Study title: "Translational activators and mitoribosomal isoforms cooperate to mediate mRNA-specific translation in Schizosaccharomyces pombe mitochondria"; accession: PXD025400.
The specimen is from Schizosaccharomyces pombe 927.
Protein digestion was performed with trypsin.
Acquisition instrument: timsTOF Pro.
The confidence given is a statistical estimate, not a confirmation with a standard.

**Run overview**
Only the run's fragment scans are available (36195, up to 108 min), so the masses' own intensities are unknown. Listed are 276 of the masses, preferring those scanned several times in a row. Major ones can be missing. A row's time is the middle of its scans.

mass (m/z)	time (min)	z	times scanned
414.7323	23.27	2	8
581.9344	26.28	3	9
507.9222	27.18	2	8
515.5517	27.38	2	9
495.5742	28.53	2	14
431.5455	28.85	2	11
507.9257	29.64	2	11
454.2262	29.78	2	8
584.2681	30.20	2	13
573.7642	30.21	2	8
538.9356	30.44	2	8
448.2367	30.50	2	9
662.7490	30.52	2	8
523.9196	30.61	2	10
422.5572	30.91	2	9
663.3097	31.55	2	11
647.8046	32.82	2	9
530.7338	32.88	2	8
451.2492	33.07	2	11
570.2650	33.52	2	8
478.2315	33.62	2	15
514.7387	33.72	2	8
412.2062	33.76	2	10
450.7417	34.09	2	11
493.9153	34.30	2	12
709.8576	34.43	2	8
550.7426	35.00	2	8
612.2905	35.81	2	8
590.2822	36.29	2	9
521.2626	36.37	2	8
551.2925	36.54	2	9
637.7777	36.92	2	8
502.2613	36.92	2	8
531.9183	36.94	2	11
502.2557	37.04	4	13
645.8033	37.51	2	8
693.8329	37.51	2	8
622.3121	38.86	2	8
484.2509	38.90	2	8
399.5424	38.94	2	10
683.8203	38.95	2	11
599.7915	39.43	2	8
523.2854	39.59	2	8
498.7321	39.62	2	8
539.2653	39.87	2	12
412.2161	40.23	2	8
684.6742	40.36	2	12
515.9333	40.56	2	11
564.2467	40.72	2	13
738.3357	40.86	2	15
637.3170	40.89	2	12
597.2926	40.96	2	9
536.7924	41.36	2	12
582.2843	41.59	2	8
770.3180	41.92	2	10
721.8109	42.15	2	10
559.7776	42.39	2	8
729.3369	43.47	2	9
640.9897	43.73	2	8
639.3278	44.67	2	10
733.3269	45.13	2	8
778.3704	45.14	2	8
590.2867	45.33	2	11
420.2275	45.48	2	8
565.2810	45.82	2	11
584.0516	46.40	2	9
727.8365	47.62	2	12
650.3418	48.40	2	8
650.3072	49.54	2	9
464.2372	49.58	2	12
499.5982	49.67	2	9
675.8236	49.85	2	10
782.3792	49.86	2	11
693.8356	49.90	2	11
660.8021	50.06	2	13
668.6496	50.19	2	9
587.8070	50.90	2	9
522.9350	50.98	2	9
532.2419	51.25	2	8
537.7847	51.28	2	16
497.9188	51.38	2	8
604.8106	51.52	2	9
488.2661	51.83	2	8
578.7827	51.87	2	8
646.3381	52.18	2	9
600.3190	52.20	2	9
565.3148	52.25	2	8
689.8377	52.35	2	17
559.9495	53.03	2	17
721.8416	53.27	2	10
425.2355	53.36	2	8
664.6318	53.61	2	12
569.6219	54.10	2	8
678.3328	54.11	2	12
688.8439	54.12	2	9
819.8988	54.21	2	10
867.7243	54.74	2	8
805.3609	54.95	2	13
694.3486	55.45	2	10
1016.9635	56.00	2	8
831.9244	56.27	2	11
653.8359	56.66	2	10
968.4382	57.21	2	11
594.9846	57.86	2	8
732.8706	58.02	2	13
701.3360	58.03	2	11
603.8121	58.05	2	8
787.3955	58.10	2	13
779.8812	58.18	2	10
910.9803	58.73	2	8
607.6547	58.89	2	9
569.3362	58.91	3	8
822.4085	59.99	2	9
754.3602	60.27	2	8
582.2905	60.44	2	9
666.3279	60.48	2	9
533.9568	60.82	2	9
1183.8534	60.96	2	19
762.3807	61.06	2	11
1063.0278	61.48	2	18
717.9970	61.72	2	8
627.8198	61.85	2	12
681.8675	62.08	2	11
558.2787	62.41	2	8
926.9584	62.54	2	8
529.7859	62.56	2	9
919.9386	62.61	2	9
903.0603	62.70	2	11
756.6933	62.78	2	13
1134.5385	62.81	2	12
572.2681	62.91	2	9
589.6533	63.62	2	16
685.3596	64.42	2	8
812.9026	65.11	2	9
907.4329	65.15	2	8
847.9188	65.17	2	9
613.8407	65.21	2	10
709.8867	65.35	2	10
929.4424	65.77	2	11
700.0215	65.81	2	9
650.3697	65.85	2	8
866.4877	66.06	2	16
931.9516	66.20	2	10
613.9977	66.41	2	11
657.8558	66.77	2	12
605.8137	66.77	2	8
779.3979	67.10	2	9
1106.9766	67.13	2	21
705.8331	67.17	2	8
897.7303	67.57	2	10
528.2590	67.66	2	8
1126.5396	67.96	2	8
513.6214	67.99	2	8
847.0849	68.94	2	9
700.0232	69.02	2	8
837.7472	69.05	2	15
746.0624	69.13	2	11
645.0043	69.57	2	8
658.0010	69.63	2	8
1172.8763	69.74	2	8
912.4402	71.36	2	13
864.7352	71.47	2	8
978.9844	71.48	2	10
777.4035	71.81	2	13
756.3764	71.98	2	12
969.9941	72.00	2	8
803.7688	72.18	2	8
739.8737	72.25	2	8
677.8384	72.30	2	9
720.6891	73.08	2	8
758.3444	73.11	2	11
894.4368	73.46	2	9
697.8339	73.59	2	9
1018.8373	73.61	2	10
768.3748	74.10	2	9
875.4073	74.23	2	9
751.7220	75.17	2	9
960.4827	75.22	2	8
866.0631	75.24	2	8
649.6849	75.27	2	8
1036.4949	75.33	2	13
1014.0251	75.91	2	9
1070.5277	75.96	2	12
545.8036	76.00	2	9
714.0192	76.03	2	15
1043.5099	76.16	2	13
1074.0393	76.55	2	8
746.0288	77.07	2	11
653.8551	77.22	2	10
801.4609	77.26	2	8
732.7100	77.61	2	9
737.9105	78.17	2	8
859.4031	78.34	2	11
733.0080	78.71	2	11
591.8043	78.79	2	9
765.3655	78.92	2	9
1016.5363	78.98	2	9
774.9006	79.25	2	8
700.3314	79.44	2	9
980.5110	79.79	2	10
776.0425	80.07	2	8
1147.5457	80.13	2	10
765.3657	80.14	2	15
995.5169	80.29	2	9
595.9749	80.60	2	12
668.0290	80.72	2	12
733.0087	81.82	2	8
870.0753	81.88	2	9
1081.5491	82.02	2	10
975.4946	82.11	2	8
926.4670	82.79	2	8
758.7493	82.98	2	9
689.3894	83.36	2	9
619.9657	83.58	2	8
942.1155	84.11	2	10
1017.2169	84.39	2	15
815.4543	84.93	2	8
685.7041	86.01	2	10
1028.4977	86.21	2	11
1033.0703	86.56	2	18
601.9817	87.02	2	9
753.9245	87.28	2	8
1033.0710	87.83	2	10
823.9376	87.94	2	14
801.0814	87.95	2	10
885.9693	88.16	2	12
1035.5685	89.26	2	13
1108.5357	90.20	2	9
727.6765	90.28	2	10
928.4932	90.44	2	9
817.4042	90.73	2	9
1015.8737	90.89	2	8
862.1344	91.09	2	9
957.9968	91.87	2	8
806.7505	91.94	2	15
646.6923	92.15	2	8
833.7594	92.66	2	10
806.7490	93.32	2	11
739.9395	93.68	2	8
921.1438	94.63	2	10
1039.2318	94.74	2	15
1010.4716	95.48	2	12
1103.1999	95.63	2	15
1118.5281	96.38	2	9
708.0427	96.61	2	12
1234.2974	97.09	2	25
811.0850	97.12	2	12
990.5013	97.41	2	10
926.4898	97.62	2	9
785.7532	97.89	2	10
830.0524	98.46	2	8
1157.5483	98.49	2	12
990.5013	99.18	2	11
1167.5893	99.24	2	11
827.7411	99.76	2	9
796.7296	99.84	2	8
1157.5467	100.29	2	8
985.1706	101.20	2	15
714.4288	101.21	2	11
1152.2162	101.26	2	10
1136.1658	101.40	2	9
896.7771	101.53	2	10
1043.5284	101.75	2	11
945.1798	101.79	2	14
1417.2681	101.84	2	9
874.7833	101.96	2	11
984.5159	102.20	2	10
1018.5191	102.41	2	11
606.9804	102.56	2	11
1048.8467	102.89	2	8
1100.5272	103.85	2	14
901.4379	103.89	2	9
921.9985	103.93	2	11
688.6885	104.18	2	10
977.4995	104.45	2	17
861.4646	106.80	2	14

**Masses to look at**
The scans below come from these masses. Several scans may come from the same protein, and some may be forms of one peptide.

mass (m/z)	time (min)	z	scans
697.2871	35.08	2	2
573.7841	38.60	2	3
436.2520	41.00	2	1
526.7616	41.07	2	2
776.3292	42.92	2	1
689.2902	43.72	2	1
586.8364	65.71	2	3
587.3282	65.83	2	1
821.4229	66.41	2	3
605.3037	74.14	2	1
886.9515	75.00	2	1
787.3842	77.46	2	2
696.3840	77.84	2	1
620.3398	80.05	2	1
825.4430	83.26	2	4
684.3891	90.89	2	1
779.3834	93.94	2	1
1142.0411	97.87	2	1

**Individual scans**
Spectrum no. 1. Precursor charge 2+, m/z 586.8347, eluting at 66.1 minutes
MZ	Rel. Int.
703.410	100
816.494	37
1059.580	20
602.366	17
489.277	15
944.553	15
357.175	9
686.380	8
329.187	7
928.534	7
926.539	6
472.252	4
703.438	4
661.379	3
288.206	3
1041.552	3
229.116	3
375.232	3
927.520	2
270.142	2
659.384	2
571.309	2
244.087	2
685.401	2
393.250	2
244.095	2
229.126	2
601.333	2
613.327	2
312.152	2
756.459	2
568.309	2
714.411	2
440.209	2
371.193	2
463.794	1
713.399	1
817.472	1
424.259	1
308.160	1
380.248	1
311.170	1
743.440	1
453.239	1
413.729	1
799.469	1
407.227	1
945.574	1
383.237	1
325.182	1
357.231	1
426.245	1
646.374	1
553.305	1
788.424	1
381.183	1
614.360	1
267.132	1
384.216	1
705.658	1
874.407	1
Ranked matches:
* LDQITLNSLR - 0.99
Source protein: Iron-sulfur clusters transporter atm1, mitochondrial (atm1, O14286)
Ion assignments: 229.116 -> b2 | 244.095 -> int. DQ | 288.206 -> y2 | 357.175 -> b3 | 375.232 -> y3 | 453.239 -> b4-NH3 | 472.252 -> y4-NH3 | 489.277 -> y4 | 571.309 -> b5 | 602.366 -> y5 | 685.401 -> y6-H2O | 686.380 -> y6-NH3 | 703.410 -> y6 | 799.469 -> y7-NH3 | 816.494 -> y7 | 926.539 -> y8-H2O | 927.520 -> y8-NH3 | 944.553 -> y8 | 1059.580 -> y9

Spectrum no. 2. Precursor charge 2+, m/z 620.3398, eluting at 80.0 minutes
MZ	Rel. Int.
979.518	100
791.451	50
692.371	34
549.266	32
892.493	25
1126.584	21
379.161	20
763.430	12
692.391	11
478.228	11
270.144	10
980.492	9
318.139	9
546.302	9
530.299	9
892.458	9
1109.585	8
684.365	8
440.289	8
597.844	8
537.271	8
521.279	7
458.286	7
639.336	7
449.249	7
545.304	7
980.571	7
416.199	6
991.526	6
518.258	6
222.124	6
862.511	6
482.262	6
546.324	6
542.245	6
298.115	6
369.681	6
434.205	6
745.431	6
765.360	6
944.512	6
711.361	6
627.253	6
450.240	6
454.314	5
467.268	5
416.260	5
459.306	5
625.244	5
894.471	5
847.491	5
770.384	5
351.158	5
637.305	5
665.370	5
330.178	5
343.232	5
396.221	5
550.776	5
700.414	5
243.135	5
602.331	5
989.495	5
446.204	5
Ranked matches:
* IFSTVFQELR - 0.99
Source protein: Iron-sulfur clusters transporter atm1, mitochondrial (atm1, O14286)
Ion assignments: 330.178 -> b3-H2O | 396.221 -> y6++ | 518.258 -> int. FQEL | 530.299 -> b5-H2O | 545.304 -> y4 | 692.371 -> y5 | 791.451 -> y6 | 892.493 -> y7 | 979.518 -> y8 | 1126.584 -> y9

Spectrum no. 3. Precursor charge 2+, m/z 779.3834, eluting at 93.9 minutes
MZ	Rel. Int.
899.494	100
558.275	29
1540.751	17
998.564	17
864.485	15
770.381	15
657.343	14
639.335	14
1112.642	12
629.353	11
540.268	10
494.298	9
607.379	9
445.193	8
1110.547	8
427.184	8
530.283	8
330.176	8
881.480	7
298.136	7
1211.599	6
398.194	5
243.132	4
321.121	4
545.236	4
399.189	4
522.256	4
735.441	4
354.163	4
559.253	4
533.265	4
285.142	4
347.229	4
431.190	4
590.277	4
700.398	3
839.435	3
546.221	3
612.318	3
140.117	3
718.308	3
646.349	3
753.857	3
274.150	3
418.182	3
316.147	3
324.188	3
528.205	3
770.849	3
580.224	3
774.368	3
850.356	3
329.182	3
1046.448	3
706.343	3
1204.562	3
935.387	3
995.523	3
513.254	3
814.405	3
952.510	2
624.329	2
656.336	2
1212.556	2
Ranked matches:
* QAFTDMEQLFSLK - 0.99
Source protein: Iron-sulfur clusters transporter atm1, mitochondrial (atm1, O14286)
Ion assignments: 347.229 -> y3 | 431.190 -> b4-NH3 | 494.298 -> y4 | 545.236 -> b5-H2O | 546.221 -> b5-NH3 | 607.379 -> y5 | 735.441 -> y6 | 770.381 -> precursor-H2O++ | 864.485 -> y7 | 995.523 -> y8 | 1110.547 -> y9 | 1211.599 -> y10
Probable co-eluting peptide: DLSELVPVGITAEGR (2+, m/z 778.42): 445.193 -> b4 | 533.265 -> y5 | 558.275 -> b5 | 646.349 -> y6 | 657.343 -> b6 | 899.494 -> y9 | 998.564 -> y10

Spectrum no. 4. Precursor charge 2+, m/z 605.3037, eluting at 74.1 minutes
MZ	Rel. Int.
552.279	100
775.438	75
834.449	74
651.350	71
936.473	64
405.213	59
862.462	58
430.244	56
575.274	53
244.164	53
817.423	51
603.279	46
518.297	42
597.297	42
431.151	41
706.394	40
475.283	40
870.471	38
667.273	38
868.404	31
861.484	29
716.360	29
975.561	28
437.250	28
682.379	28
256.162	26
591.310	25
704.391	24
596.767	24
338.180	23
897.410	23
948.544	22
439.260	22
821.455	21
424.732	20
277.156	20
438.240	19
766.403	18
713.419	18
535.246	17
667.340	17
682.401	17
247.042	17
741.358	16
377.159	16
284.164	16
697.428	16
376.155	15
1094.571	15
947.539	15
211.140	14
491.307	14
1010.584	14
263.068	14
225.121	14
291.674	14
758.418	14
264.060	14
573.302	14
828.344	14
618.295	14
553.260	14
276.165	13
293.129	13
Ranked matches:
* DM[+15.9949]LQYIWPK - 0.99
Source protein: Iron-sulfur clusters transporter atm1, mitochondrial (atm1, O14286)
Ion assignments: 244.164 -> y2 | 263.068 -> b2 | 376.155 -> b3 | 430.244 -> y3 | 573.302 -> precursor-CH4SO++ | 603.279 -> b5-CH4SO | 667.273 -> b5 | 706.394 -> y5 | 716.360 -> b6-CH4SO | 817.423 -> y6-NH3 | 834.449 -> y6 | 947.539 -> y7 | 1094.571 -> y8

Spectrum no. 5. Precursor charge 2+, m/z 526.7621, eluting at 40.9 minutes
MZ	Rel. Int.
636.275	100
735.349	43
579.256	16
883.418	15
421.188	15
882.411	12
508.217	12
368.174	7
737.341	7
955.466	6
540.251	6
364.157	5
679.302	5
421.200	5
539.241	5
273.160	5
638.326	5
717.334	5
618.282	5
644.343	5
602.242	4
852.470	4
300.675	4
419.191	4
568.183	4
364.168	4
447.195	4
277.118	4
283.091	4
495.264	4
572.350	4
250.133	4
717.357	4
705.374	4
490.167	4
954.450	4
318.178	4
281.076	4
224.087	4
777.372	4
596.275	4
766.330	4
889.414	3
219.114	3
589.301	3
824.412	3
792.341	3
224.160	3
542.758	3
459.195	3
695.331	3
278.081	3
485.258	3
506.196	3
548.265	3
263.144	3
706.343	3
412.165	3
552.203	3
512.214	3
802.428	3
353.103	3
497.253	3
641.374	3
Ranked matches:
* VAFVGASGC[+57.0215]GK - 0.99
Source protein: Iron-sulfur clusters transporter atm1, mitochondrial (atm1, O14286)
Ion assignments: 219.114 -> int. AF | 318.178 -> b3 | 364.168 -> y3 | 368.174 -> y8++ | 421.188 -> y4 | 508.217 -> y5 | 579.256 -> y6 | 636.275 -> y7 | 717.334 -> y8-H2O | 735.349 -> y8 | 882.411 -> y9

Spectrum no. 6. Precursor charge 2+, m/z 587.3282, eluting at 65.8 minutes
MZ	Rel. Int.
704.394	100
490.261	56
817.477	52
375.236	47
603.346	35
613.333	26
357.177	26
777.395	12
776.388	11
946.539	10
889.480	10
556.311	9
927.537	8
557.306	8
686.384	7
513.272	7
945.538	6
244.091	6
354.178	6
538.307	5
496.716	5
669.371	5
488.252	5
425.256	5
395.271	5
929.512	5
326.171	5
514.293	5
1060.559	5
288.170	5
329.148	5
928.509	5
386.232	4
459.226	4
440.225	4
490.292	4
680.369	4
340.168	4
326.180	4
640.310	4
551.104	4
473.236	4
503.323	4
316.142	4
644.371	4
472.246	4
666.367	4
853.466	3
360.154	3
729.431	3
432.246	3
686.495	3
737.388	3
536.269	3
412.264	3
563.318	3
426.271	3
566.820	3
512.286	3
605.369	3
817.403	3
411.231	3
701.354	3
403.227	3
Relative to scan 1, this peptide measures about 0.99 Da heavier. The peaks in common include that scan's b3 and y3. Moved by the same mass: scan 1's y4 to 490.261, y5 to 603.346, y6 to 704.394, y7 to 817.477, y8 to 945.538.
Ranked matches:
* LDQITLN[+0.9840]SLR - 0.99
Source protein: Iron-sulfur clusters transporter atm1, mitochondrial (atm1, O14286)
Ion assignments: 244.091 -> int. DQ | 357.177 -> b3 | 375.236 -> y3 | 473.236 -> y4-NH3 | 490.261 -> y4 | 603.346 -> y5 | 686.384 -> y6-H2O | 704.394 -> y6 | 817.477 -> y7 | 928.509 -> y8-NH3 | 929.512 -> y8-NH3 isotope | 945.538 -> y8 | 1060.559 -> y9

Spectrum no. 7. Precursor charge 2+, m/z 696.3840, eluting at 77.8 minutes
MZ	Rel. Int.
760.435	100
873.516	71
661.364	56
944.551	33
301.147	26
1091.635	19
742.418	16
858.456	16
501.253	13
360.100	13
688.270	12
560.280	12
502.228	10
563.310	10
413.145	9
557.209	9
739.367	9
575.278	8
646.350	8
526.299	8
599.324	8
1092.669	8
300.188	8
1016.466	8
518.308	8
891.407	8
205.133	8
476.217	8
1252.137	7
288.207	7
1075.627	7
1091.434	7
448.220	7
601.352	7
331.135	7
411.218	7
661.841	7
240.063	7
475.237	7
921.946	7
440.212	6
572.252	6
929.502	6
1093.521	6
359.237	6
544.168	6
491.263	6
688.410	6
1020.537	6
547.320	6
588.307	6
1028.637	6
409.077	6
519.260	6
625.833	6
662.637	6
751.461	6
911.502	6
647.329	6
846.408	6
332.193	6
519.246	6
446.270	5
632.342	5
Ranked matches:
* NSVFAIVSQSAIR - 0.99
Source protein: Iron-sulfur clusters transporter atm1, mitochondrial (atm1, O14286)
Ion assignments: 288.207 -> y2 | 301.147 -> b3 | 359.237 -> y3 | 446.270 -> y4 | 448.220 -> b4 | 491.263 -> a5 | 501.253 -> b5-H2O | 502.228 -> b5-NH3 | 519.260 -> b5 | 632.342 -> b6 | 661.364 -> y6 | 742.418 -> y7-H2O | 760.435 -> y7 | 873.516 -> y8 | 944.551 -> y9 | 1091.635 -> y10

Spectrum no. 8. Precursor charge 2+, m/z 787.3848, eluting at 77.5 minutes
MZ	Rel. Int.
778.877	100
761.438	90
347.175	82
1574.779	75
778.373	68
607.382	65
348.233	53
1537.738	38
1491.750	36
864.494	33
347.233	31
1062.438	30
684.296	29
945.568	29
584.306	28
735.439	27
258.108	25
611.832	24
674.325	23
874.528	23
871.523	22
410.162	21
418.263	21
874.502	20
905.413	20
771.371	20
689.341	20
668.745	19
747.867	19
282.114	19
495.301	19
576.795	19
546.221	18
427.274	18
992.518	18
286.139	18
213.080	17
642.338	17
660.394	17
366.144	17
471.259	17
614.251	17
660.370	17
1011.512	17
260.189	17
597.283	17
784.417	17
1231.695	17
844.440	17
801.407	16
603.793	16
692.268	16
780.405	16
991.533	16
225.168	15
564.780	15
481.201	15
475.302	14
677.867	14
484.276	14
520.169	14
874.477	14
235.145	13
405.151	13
Against scan 3, the neutral mass is about 16.00 Da heavier. Recurring here: that scan's y3, y5, y6 and y7. Moved by the same mass: scan 3's y8 to 1011.512.
Ranked matches:
* QAFTDM[+15.9949]EQLFSLK - 0.99
Source protein: Iron-sulfur clusters transporter atm1, mitochondrial (atm1, O14286)
Ion assignments: 347.175 -> b3 | 347.233 -> y3 | 546.221 -> b5-NH3 | 607.382 -> y5 | 692.268 -> b6-H2O | 735.439 -> y6 | 778.373 -> precursor-H2O++ | 778.877 -> precursor-NH3++ | 864.494 -> y7 | 1011.512 -> y8 | 1062.438 -> b9-H2O

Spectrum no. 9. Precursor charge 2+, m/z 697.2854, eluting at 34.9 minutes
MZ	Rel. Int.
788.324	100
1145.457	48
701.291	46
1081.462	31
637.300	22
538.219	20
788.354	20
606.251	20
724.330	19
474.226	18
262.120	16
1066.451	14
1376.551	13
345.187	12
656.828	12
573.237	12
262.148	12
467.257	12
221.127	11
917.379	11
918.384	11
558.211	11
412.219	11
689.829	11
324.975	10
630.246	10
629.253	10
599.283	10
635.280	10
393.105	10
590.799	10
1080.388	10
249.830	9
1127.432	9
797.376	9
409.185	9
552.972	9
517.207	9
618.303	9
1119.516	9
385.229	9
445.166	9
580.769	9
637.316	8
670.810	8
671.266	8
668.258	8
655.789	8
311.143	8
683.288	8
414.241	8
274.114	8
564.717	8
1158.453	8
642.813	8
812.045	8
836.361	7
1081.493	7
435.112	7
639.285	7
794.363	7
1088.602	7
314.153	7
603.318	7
Ranked matches:
* TFNNESYEM[+15.9949]SR - 0.99
Source protein: Iron-sulfur clusters transporter atm1, mitochondrial (atm1, O14286)
Ion assignments: 221.127 -> a2 | 262.148 -> y2 | 345.187 -> y3-CH4SO | 409.185 -> y3 | 445.166 -> int. NNES | 538.219 -> y4 | 564.717 -> y9-NH3++ | 573.237 -> y9++ | 606.251 -> b5 | 683.288 -> y5-H2O | 701.291 -> y5 | 724.330 -> y6-CH4SO | 788.324 -> y6 | 917.379 -> y7 | 918.384 -> y7 isotope | 1127.432 -> y9-H2O | 1145.457 -> y9

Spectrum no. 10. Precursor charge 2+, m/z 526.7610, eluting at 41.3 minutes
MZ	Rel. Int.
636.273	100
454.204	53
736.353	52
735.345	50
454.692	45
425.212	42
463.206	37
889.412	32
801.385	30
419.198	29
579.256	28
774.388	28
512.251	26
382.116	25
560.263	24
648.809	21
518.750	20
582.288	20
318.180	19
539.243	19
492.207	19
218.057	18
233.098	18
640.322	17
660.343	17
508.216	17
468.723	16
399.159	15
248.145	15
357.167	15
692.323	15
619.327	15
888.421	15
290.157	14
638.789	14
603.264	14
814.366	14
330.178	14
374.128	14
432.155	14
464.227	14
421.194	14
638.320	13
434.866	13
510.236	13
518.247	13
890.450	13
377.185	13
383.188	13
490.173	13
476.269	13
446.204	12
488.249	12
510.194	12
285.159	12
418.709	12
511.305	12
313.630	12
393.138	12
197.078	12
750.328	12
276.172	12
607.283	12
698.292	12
Same precursor as scan 5 and at about the same time. Shared peaks include that scan's b3, y5, y6, y7 and y8.
Ranked matches:
* VAFVGASGC[+57.0215]GK - 0.99
Source protein: Iron-sulfur clusters transporter atm1, mitochondrial (atm1, O14286)
Ion assignments: 318.180 -> b3 | 468.723 -> y10-NH3++ | 508.216 -> y5 | 518.247 -> precursor-NH3++ | 579.256 -> y6 | 636.273 -> y7 | 735.345 -> y8

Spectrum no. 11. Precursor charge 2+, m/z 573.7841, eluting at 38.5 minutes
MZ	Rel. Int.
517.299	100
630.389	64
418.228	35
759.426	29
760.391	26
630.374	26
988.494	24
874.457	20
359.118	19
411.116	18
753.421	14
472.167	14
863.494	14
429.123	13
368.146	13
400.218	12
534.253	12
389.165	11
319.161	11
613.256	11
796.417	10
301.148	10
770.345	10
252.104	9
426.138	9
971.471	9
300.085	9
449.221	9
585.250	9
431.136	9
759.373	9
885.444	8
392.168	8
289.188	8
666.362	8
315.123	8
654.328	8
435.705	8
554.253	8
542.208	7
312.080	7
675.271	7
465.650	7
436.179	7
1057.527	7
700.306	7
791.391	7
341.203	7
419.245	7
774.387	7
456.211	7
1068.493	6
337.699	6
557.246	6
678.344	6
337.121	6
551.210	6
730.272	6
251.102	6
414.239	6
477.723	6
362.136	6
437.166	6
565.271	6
Ranked matches:
* ASNDEIVEAAK - 0.99
Source protein: Iron-sulfur clusters transporter atm1, mitochondrial (atm1, O14286)
Ion assignments: 289.188 -> y3 | 359.118 -> int. NDE | 400.218 -> y4-H2O | 418.228 -> y4 | 517.299 -> y5 | 565.271 -> precursor-NH3++ | 613.256 -> b6-NH3 | 630.389 -> y6 | 759.426 -> y7 | 874.457 -> y8 | 971.471 -> y9-NH3 | 988.494 -> y9 | 1057.527 -> y10-H2O

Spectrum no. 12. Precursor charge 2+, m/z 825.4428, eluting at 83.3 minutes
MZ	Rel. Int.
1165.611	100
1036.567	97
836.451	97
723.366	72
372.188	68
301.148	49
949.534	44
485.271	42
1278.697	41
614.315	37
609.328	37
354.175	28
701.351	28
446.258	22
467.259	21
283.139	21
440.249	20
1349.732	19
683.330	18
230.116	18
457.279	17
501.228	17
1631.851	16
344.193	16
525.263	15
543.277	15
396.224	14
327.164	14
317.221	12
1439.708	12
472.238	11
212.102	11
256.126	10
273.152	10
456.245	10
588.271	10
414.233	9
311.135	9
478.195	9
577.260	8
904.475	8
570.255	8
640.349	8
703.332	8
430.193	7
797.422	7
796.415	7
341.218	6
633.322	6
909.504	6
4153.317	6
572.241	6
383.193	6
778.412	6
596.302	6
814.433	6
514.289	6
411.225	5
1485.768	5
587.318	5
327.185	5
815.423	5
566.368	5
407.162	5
Ranked matches:
* ASAAAIESLINYEAVK - 0.99
Source protein: Iron-sulfur clusters transporter atm1, mitochondrial (atm1, O14286)
Ion assignments: 212.102 -> b3-H2O | 230.116 -> b3 | 283.139 -> b4-H2O | 301.148 -> b4 | 317.221 -> y3 | 341.218 -> int. LIN | 344.193 -> a5 | 354.175 -> b5-H2O | 372.188 -> b5 | 446.258 -> y4 | 457.279 -> a6 | 467.259 -> b6-H2O | 478.195 -> int. NYEA | 485.271 -> b6 | 596.302 -> b7-H2O | 609.328 -> y5 | 614.315 -> b7 | 683.330 -> b8-H2O | 701.351 -> b8 | 723.366 -> y6 | 796.415 -> b9-H2O | 814.433 -> b9 | 836.451 -> y7 | 909.504 -> b10-H2O | 949.534 -> y8 | 1036.567 -> y9 | 1165.611 -> y10 | 1278.697 -> y11 | 1349.732 -> y12 | 1485.768 -> b15-H2O

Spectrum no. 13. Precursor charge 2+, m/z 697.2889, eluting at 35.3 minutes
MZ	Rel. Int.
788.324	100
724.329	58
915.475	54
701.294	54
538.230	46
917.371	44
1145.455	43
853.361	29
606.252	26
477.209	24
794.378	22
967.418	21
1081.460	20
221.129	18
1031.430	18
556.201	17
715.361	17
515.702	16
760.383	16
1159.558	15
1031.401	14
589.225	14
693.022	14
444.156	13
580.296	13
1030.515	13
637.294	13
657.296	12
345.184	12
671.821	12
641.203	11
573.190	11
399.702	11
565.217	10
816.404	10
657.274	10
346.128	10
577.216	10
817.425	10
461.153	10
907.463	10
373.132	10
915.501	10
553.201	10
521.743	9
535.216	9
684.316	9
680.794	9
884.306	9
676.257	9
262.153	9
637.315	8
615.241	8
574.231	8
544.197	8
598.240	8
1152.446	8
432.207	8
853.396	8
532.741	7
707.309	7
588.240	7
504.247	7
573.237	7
Same precursor as scan 9 and at about the same time. The peaks in common include that scan's b5, y2, y4, y5, y6, y7, y9 and y9++.
Ranked matches:
* TFNNESYEM[+15.9949]SR - 0.99
Source protein: Iron-sulfur clusters transporter atm1, mitochondrial (atm1, O14286)
Ion assignments: 221.129 -> a2 | 262.153 -> y2 | 477.209 -> b4 | 538.230 -> y4 | 573.237 -> y9++ | 588.240 -> b5-H2O | 589.225 -> b5-NH3 | 606.252 -> b5 | 637.294 -> y5-CH4SO | 676.257 -> b6-NH3 | 701.294 -> y5 | 724.329 -> y6-CH4SO | 788.324 -> y6 | 917.371 -> y7 | 967.418 -> y8-CH4SO | 1031.401 -> y8 | 1081.460 -> y9-CH4SO | 1145.455 -> y9

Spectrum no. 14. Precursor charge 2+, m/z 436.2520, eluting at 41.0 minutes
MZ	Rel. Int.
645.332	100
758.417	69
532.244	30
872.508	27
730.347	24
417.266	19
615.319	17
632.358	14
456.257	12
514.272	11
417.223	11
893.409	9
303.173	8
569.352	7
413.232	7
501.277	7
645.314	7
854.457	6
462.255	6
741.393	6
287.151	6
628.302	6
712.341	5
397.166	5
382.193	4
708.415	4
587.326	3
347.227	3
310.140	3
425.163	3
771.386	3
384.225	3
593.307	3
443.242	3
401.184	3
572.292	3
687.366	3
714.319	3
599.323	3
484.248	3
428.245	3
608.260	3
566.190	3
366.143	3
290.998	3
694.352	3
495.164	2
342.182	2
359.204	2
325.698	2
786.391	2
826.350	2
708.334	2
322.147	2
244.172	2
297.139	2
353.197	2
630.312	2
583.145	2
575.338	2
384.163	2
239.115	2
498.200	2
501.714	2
Ranked matches:
* ILIDNQR - 0.90
Source protein: Iron-sulfur clusters transporter atm1, mitochondrial (atm1, O14286)
Ion assignments: 303.173 -> y2 | 417.223 -> y3 | 532.244 -> y4 | 628.302 -> y5-NH3 | 645.332 -> y5 | 741.393 -> y6-NH3 | 758.417 -> y6

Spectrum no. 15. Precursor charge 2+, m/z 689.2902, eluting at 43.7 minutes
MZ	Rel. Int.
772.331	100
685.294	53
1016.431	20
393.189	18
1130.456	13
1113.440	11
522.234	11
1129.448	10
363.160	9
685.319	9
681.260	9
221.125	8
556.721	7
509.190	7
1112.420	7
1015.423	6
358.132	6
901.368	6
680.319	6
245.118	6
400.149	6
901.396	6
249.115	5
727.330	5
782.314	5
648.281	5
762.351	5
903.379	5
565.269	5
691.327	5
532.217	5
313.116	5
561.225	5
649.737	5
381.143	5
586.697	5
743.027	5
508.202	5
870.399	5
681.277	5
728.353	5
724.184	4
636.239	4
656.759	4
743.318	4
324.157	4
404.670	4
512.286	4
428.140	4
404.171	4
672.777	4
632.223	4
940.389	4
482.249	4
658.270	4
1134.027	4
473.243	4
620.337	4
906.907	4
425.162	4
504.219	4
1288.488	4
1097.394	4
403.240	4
Relative to scan 9, this peptide measures about 15.99 Da lighter. Shifted by that mass: scan 9's y3 to 393.189, y4 to 522.234, y5 to 685.294, y6 to 772.331, y7 to 901.368.
Ranked matches:
* TFNNESYEMSR - 0.99
Source protein: Iron-sulfur clusters transporter atm1, mitochondrial (atm1, O14286)
Ion assignments: 221.125 -> a2 | 358.132 -> int. NNE | 363.160 -> b3 | 393.189 -> y3 | 504.219 -> y4-H2O | 508.202 -> y8++ | 522.234 -> y4 | 556.721 -> y9-NH3++ | 685.294 -> y5 | 772.331 -> y6 | 901.368 -> y7 | 1015.423 -> y8 | 1112.420 -> y9-NH3 | 1129.448 -> y9 | 1130.456 -> y9 isotope

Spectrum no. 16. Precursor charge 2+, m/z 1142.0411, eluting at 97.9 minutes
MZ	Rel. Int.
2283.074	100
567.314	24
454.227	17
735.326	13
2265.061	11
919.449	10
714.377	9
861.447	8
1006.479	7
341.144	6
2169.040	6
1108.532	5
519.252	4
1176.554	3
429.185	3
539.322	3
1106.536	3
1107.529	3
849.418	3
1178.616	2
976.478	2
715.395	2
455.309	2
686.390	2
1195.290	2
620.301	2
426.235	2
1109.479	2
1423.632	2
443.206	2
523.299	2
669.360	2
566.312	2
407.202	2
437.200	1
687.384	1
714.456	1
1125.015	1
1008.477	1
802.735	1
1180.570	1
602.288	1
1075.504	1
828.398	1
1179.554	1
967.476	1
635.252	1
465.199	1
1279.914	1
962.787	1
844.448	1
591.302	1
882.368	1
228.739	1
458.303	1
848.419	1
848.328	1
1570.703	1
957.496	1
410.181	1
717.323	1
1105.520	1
Ranked matches:
* NPEILFFDEATSALDTNTER - 0.99
Source protein: Iron-sulfur clusters transporter atm1, mitochondrial (atm1, O14286)
Ion assignments: 341.144 -> b3 | 426.235 -> a4 | 437.200 -> b4-NH3 | 454.227 -> b4 | 519.252 -> y4 | 539.322 -> a5 | 567.314 -> b5 | 602.288 -> y5-H2O | 620.301 -> y5 | 686.390 -> a6 | 714.377 -> b6 | 717.323 -> y6-H2O | 735.326 -> y6 | 848.419 -> y7 | 861.447 -> b7 | 919.449 -> y8 | 976.478 -> b8 | 1006.479 -> y9 | 1105.520 -> b9 | 1107.529 -> y10 | 1176.554 -> b10 | 2169.040 -> y19 | 2283.074 -> precursor

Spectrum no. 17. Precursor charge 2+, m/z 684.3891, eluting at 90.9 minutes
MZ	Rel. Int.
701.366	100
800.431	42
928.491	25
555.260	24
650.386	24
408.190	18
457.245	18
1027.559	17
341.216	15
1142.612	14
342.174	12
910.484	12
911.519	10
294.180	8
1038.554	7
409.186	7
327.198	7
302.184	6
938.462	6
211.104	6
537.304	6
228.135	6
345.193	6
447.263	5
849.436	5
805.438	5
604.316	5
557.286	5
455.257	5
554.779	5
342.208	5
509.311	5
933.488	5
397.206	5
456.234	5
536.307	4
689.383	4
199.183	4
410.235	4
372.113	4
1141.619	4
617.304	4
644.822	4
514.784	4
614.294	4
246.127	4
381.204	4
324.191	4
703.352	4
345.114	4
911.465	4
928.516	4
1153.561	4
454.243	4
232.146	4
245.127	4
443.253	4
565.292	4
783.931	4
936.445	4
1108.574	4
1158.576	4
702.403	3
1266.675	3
Ranked matches:
* ILNVQVPFYFK - 0.99
Source protein: Iron-sulfur clusters transporter atm1, mitochondrial (atm1, O14286)
Ion assignments: 199.183 -> a2 | 228.135 -> int. LN | 245.127 -> int. PF | 294.180 -> y2 | 324.191 -> b3-NH3 | 341.216 -> b3 | 342.174 -> int. NVQ | 408.190 -> int. PFY | 455.257 -> int. LNVQ | 456.234 -> y7-NH3++ | 457.245 -> y3 | 555.260 -> int. PFYF | 604.316 -> y4 | 650.386 -> b6-NH3 | 701.366 -> y5 | 800.431 -> y6 | 911.465 -> y7-NH3 | 911.519 -> b8 | 928.491 -> y7 | 1027.559 -> y8 | 1141.619 -> y9

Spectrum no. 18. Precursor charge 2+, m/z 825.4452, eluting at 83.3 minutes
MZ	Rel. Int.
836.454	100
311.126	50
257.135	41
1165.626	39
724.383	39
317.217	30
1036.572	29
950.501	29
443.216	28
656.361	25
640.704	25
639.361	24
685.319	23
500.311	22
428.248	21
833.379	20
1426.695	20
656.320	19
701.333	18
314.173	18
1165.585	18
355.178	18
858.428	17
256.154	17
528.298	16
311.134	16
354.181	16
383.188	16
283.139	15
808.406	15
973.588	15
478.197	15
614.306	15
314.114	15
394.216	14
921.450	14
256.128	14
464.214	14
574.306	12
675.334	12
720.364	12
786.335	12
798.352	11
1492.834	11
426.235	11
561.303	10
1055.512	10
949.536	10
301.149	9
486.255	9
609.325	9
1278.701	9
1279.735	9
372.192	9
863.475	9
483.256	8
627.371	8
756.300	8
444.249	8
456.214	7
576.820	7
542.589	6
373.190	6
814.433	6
The same precursor as scan 12 and at about the same time. Recurring here: that scan's b9, y3, y5, y7, y8, y9, y10 and y11.
Ranked matches:
* ASAAAIESLINYEAVK - 0.99
Source protein: Iron-sulfur clusters transporter atm1, mitochondrial (atm1, O14286)
Ion assignments: 283.139 -> b4-H2O | 301.149 -> b4 | 314.173 -> int. AIE | 317.217 -> y3 | 354.181 -> b5-H2O | 372.192 -> b5 | 428.248 -> y4-H2O | 478.197 -> int. NYEA | 574.306 -> y10-H2O++ | 609.325 -> y5 | 614.306 -> b7 | 701.333 -> b8 | 814.433 -> b9 | 836.454 -> y7 | 949.536 -> y8 | 1036.572 -> y9 | 1165.626 -> y10 | 1278.701 -> y11

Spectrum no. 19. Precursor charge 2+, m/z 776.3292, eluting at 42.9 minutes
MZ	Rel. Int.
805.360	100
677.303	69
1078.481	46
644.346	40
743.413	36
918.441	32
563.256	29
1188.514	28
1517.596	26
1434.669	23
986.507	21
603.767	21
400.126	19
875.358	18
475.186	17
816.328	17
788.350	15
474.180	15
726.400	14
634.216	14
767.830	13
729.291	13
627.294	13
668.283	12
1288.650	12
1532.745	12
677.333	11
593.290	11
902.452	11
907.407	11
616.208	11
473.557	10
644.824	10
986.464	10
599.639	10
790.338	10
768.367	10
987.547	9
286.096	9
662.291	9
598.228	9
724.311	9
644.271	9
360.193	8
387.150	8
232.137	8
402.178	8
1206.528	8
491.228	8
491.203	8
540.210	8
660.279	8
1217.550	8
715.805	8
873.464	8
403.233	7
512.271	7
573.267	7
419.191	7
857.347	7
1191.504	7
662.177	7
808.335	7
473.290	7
Ranked matches:
* SEEQC[+57.0215]LQNC[+57.0215]VER - 0.99
Source protein: Mitochondrial import inner membrane translocase subunit tim8 (tim8, Q09783)
Ion assignments: 387.150 -> int. EEQ | 402.178 -> int. QC[+57.0215]L | 403.233 -> y3 | 474.180 -> b4 | 563.256 -> y4 | 603.767 -> y9++ | 616.208 -> b5-H2O | 634.216 -> b5 | 660.279 -> y5-NH3 | 668.283 -> y10++ | 677.303 -> y5 | 724.311 -> y11-NH3++ | 729.291 -> b6-H2O | 767.830 -> precursor-NH3++ | 788.350 -> y6-NH3 | 805.360 -> y6 | 857.347 -> b7-H2O | 875.358 -> b7 | 918.441 -> y7 | 1078.481 -> y8 | 1188.514 -> y9-H2O | 1206.528 -> y9

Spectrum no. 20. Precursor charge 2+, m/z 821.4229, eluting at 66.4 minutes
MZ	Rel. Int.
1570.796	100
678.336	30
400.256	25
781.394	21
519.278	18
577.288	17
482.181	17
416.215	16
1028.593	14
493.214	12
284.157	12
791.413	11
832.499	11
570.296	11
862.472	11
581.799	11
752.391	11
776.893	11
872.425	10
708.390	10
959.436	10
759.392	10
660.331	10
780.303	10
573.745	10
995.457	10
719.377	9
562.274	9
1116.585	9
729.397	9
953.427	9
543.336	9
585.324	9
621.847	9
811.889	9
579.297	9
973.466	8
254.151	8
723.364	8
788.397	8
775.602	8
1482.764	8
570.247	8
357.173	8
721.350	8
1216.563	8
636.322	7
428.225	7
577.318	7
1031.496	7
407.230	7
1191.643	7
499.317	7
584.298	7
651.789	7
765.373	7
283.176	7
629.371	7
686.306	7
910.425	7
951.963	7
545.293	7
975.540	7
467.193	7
Ranked matches:
* APPDATNLAITSDDLK - 0.90
Source protein: DNA repair/transcription protein mms19 (mms19, Q9UTR1)
Ion assignments: 545.293 -> y10++ | 577.288 -> y5 | 660.331 -> y6-H2O | 678.336 -> y6 | 776.893 -> y15-H2O++ | 791.413 -> y7 | 975.540 -> y9 | 1570.796 -> y15

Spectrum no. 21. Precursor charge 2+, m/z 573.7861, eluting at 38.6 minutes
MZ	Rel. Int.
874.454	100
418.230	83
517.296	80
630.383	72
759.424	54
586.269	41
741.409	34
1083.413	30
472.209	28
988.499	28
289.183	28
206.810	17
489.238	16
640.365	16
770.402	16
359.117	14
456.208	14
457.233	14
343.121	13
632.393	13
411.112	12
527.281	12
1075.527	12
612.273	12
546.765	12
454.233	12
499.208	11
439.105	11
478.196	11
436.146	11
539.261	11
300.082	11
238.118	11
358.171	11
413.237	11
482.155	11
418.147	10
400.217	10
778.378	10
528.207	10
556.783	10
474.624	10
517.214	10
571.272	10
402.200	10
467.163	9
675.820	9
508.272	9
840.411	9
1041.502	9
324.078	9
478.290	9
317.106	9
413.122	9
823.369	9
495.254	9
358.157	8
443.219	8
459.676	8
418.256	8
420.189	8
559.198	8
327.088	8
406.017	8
Same precursor as scan 11 and at about the same time. The peaks in common include scan 11's y3, y4, y5, y6, y7, y8 and y9.
Ranked matches:
* ASNDEIVEAAK - 0.99
Source protein: Iron-sulfur clusters transporter atm1, mitochondrial (atm1, O14286)
Ion assignments: 289.183 -> y3 | 359.117 -> int. NDE | 400.217 -> y4-H2O | 413.237 -> int. IVEA | 418.230 -> y4 | 457.233 -> int. DEIV | 517.296 -> y5 | 630.383 -> y6 | 741.409 -> y7-H2O | 759.424 -> y7 | 874.454 -> y8 | 988.499 -> y9 | 1075.527 -> y10

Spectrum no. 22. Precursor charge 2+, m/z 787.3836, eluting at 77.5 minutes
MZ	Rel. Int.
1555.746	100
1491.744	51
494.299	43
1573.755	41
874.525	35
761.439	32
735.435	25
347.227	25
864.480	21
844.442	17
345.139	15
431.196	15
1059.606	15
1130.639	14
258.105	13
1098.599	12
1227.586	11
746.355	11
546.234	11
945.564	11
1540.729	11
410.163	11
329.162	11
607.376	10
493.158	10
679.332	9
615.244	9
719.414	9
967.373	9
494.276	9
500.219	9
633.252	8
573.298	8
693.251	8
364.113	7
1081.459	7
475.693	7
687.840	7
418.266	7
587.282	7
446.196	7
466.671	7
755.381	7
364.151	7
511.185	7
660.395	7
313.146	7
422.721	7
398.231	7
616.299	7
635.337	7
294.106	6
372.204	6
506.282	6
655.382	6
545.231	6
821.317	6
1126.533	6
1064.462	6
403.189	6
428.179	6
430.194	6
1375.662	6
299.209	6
The same precursor as scan 8 and at about the same time. Shared peaks include scan 8's y3, y5, y6 and y7.
Ranked matches:
* QAFTDM[+15.9949]EQLFSLK - 0.99
Source protein: Iron-sulfur clusters transporter atm1, mitochondrial (atm1, O14286)
Ion assignments: 329.162 -> b3-H2O | 347.227 -> y3 | 364.113 -> int. TDM[+15.9949] | 431.196 -> b4-NH3 | 493.158 -> int. TDM[+15.9949]E | 494.299 -> y4 | 511.185 -> int. FTDM[+15.9949] | 545.231 -> b5-H2O | 607.376 -> y5 | 687.840 -> y11++ | 693.251 -> b6-NH3 | 735.435 -> y6 | 755.381 -> precursor-CH4SO++ | 821.317 -> b7-H2O | 864.480 -> y7 | 967.373 -> b8 | 1126.533 -> y9 | 1227.586 -> y10 | 1573.755 -> precursor

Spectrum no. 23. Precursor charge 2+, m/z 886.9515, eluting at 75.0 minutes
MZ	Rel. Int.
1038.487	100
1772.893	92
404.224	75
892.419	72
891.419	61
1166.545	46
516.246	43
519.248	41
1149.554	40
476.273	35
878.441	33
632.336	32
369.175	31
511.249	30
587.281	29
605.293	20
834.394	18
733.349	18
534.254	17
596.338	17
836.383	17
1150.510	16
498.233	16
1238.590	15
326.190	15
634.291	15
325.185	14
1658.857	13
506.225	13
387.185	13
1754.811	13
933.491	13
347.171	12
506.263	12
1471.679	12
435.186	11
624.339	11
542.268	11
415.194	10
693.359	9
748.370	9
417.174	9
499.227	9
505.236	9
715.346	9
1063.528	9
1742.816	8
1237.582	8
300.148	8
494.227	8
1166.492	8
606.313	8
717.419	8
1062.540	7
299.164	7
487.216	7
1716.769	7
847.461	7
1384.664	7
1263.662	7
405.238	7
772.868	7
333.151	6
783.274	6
Ranked matches:
* NPIADLSESEQLELSK - 0.99
Source protein: Mitochondrial import inner membrane translocase subunit tim8 (tim8, Q09783)
Ion assignments: 325.185 -> b3 | 476.273 -> y4 | 494.227 -> b5-NH3 | 511.249 -> b5 | 596.338 -> a6 | 606.313 -> b6-H2O | 624.339 -> b6 | 693.359 -> b7-H2O | 717.419 -> y6 | 878.441 -> precursor-NH3++ | 933.491 -> y8 | 1038.487 -> b10-H2O | 1062.540 -> y9 | 1149.554 -> y10 | 1166.545 -> b11-H2O | 1658.857 -> y15 | 1772.893 -> precursor
Probable co-eluting peptide: EVASFAQFGSDLDAGTR (2+, m/z 885.92): 404.224 -> y4 | 534.254 -> b5 | 605.293 -> b6 | 632.336 -> y6 | 733.349 -> b7 | 834.394 -> y8 | 891.419 -> y9 | 1237.582 -> y12 | 1471.679 -> y14

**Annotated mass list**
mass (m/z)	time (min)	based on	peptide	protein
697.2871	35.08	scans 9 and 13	TFNNESYEM[+15.9949]SR	atm1
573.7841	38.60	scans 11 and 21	ASNDEIVEAAK	atm1
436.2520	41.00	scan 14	ILIDNQR	atm1
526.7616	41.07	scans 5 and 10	VAFVGASGC[+57.0215]GK	atm1
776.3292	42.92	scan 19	SEEQC[+57.0215]LQNC[+57.0215]VER	tim8
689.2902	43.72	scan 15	TFNNESYEMSR	atm1
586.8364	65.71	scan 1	LDQITLNSLR	atm1
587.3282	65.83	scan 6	LDQITLN[+0.9840]SLR	atm1
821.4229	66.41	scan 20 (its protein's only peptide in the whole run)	APPDATNLAITSDDLK	mms19 (rests on one peptide)
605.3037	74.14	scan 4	DM[+15.9949]LQYIWPK	atm1
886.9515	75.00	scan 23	NPIADLSESEQLELSK	tim8
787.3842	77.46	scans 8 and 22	QAFTDM[+15.9949]EQLFSLK	atm1
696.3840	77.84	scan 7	NSVFAIVSQSAIR	atm1
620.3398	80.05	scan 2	IFSTVFQELR	atm1
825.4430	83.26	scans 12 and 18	ASAAAIESLINYEAVK	atm1
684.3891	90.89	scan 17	ILNVQVPFYFK	atm1
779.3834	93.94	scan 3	QAFTDMEQLFSLK	atm1
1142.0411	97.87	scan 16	NPEILFFDEATSALDTNTER	atm1

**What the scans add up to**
- Scans 1, 2, 3, 4, 5, 6, 7, 8, 9, 10, 11, 12, 13, 14, 15, 16, 17, 18, 21 and 22: 12 peptides of Iron-sulfur clusters transporter atm1, mitochondrial (atm1, O14286). These scans cover residues 102-110, 131-141, 174-196, 302-328, 409-421, 472-482, 500-516, 544-554 and 597-616 of its 693 residues.
- Scans 19 and 23: 2 peptides of Mitochondrial import inner membrane translocase subunit tim8 (tim8, Q09783). These scans cover residues 7-22 and 59-70 of its 98 residues.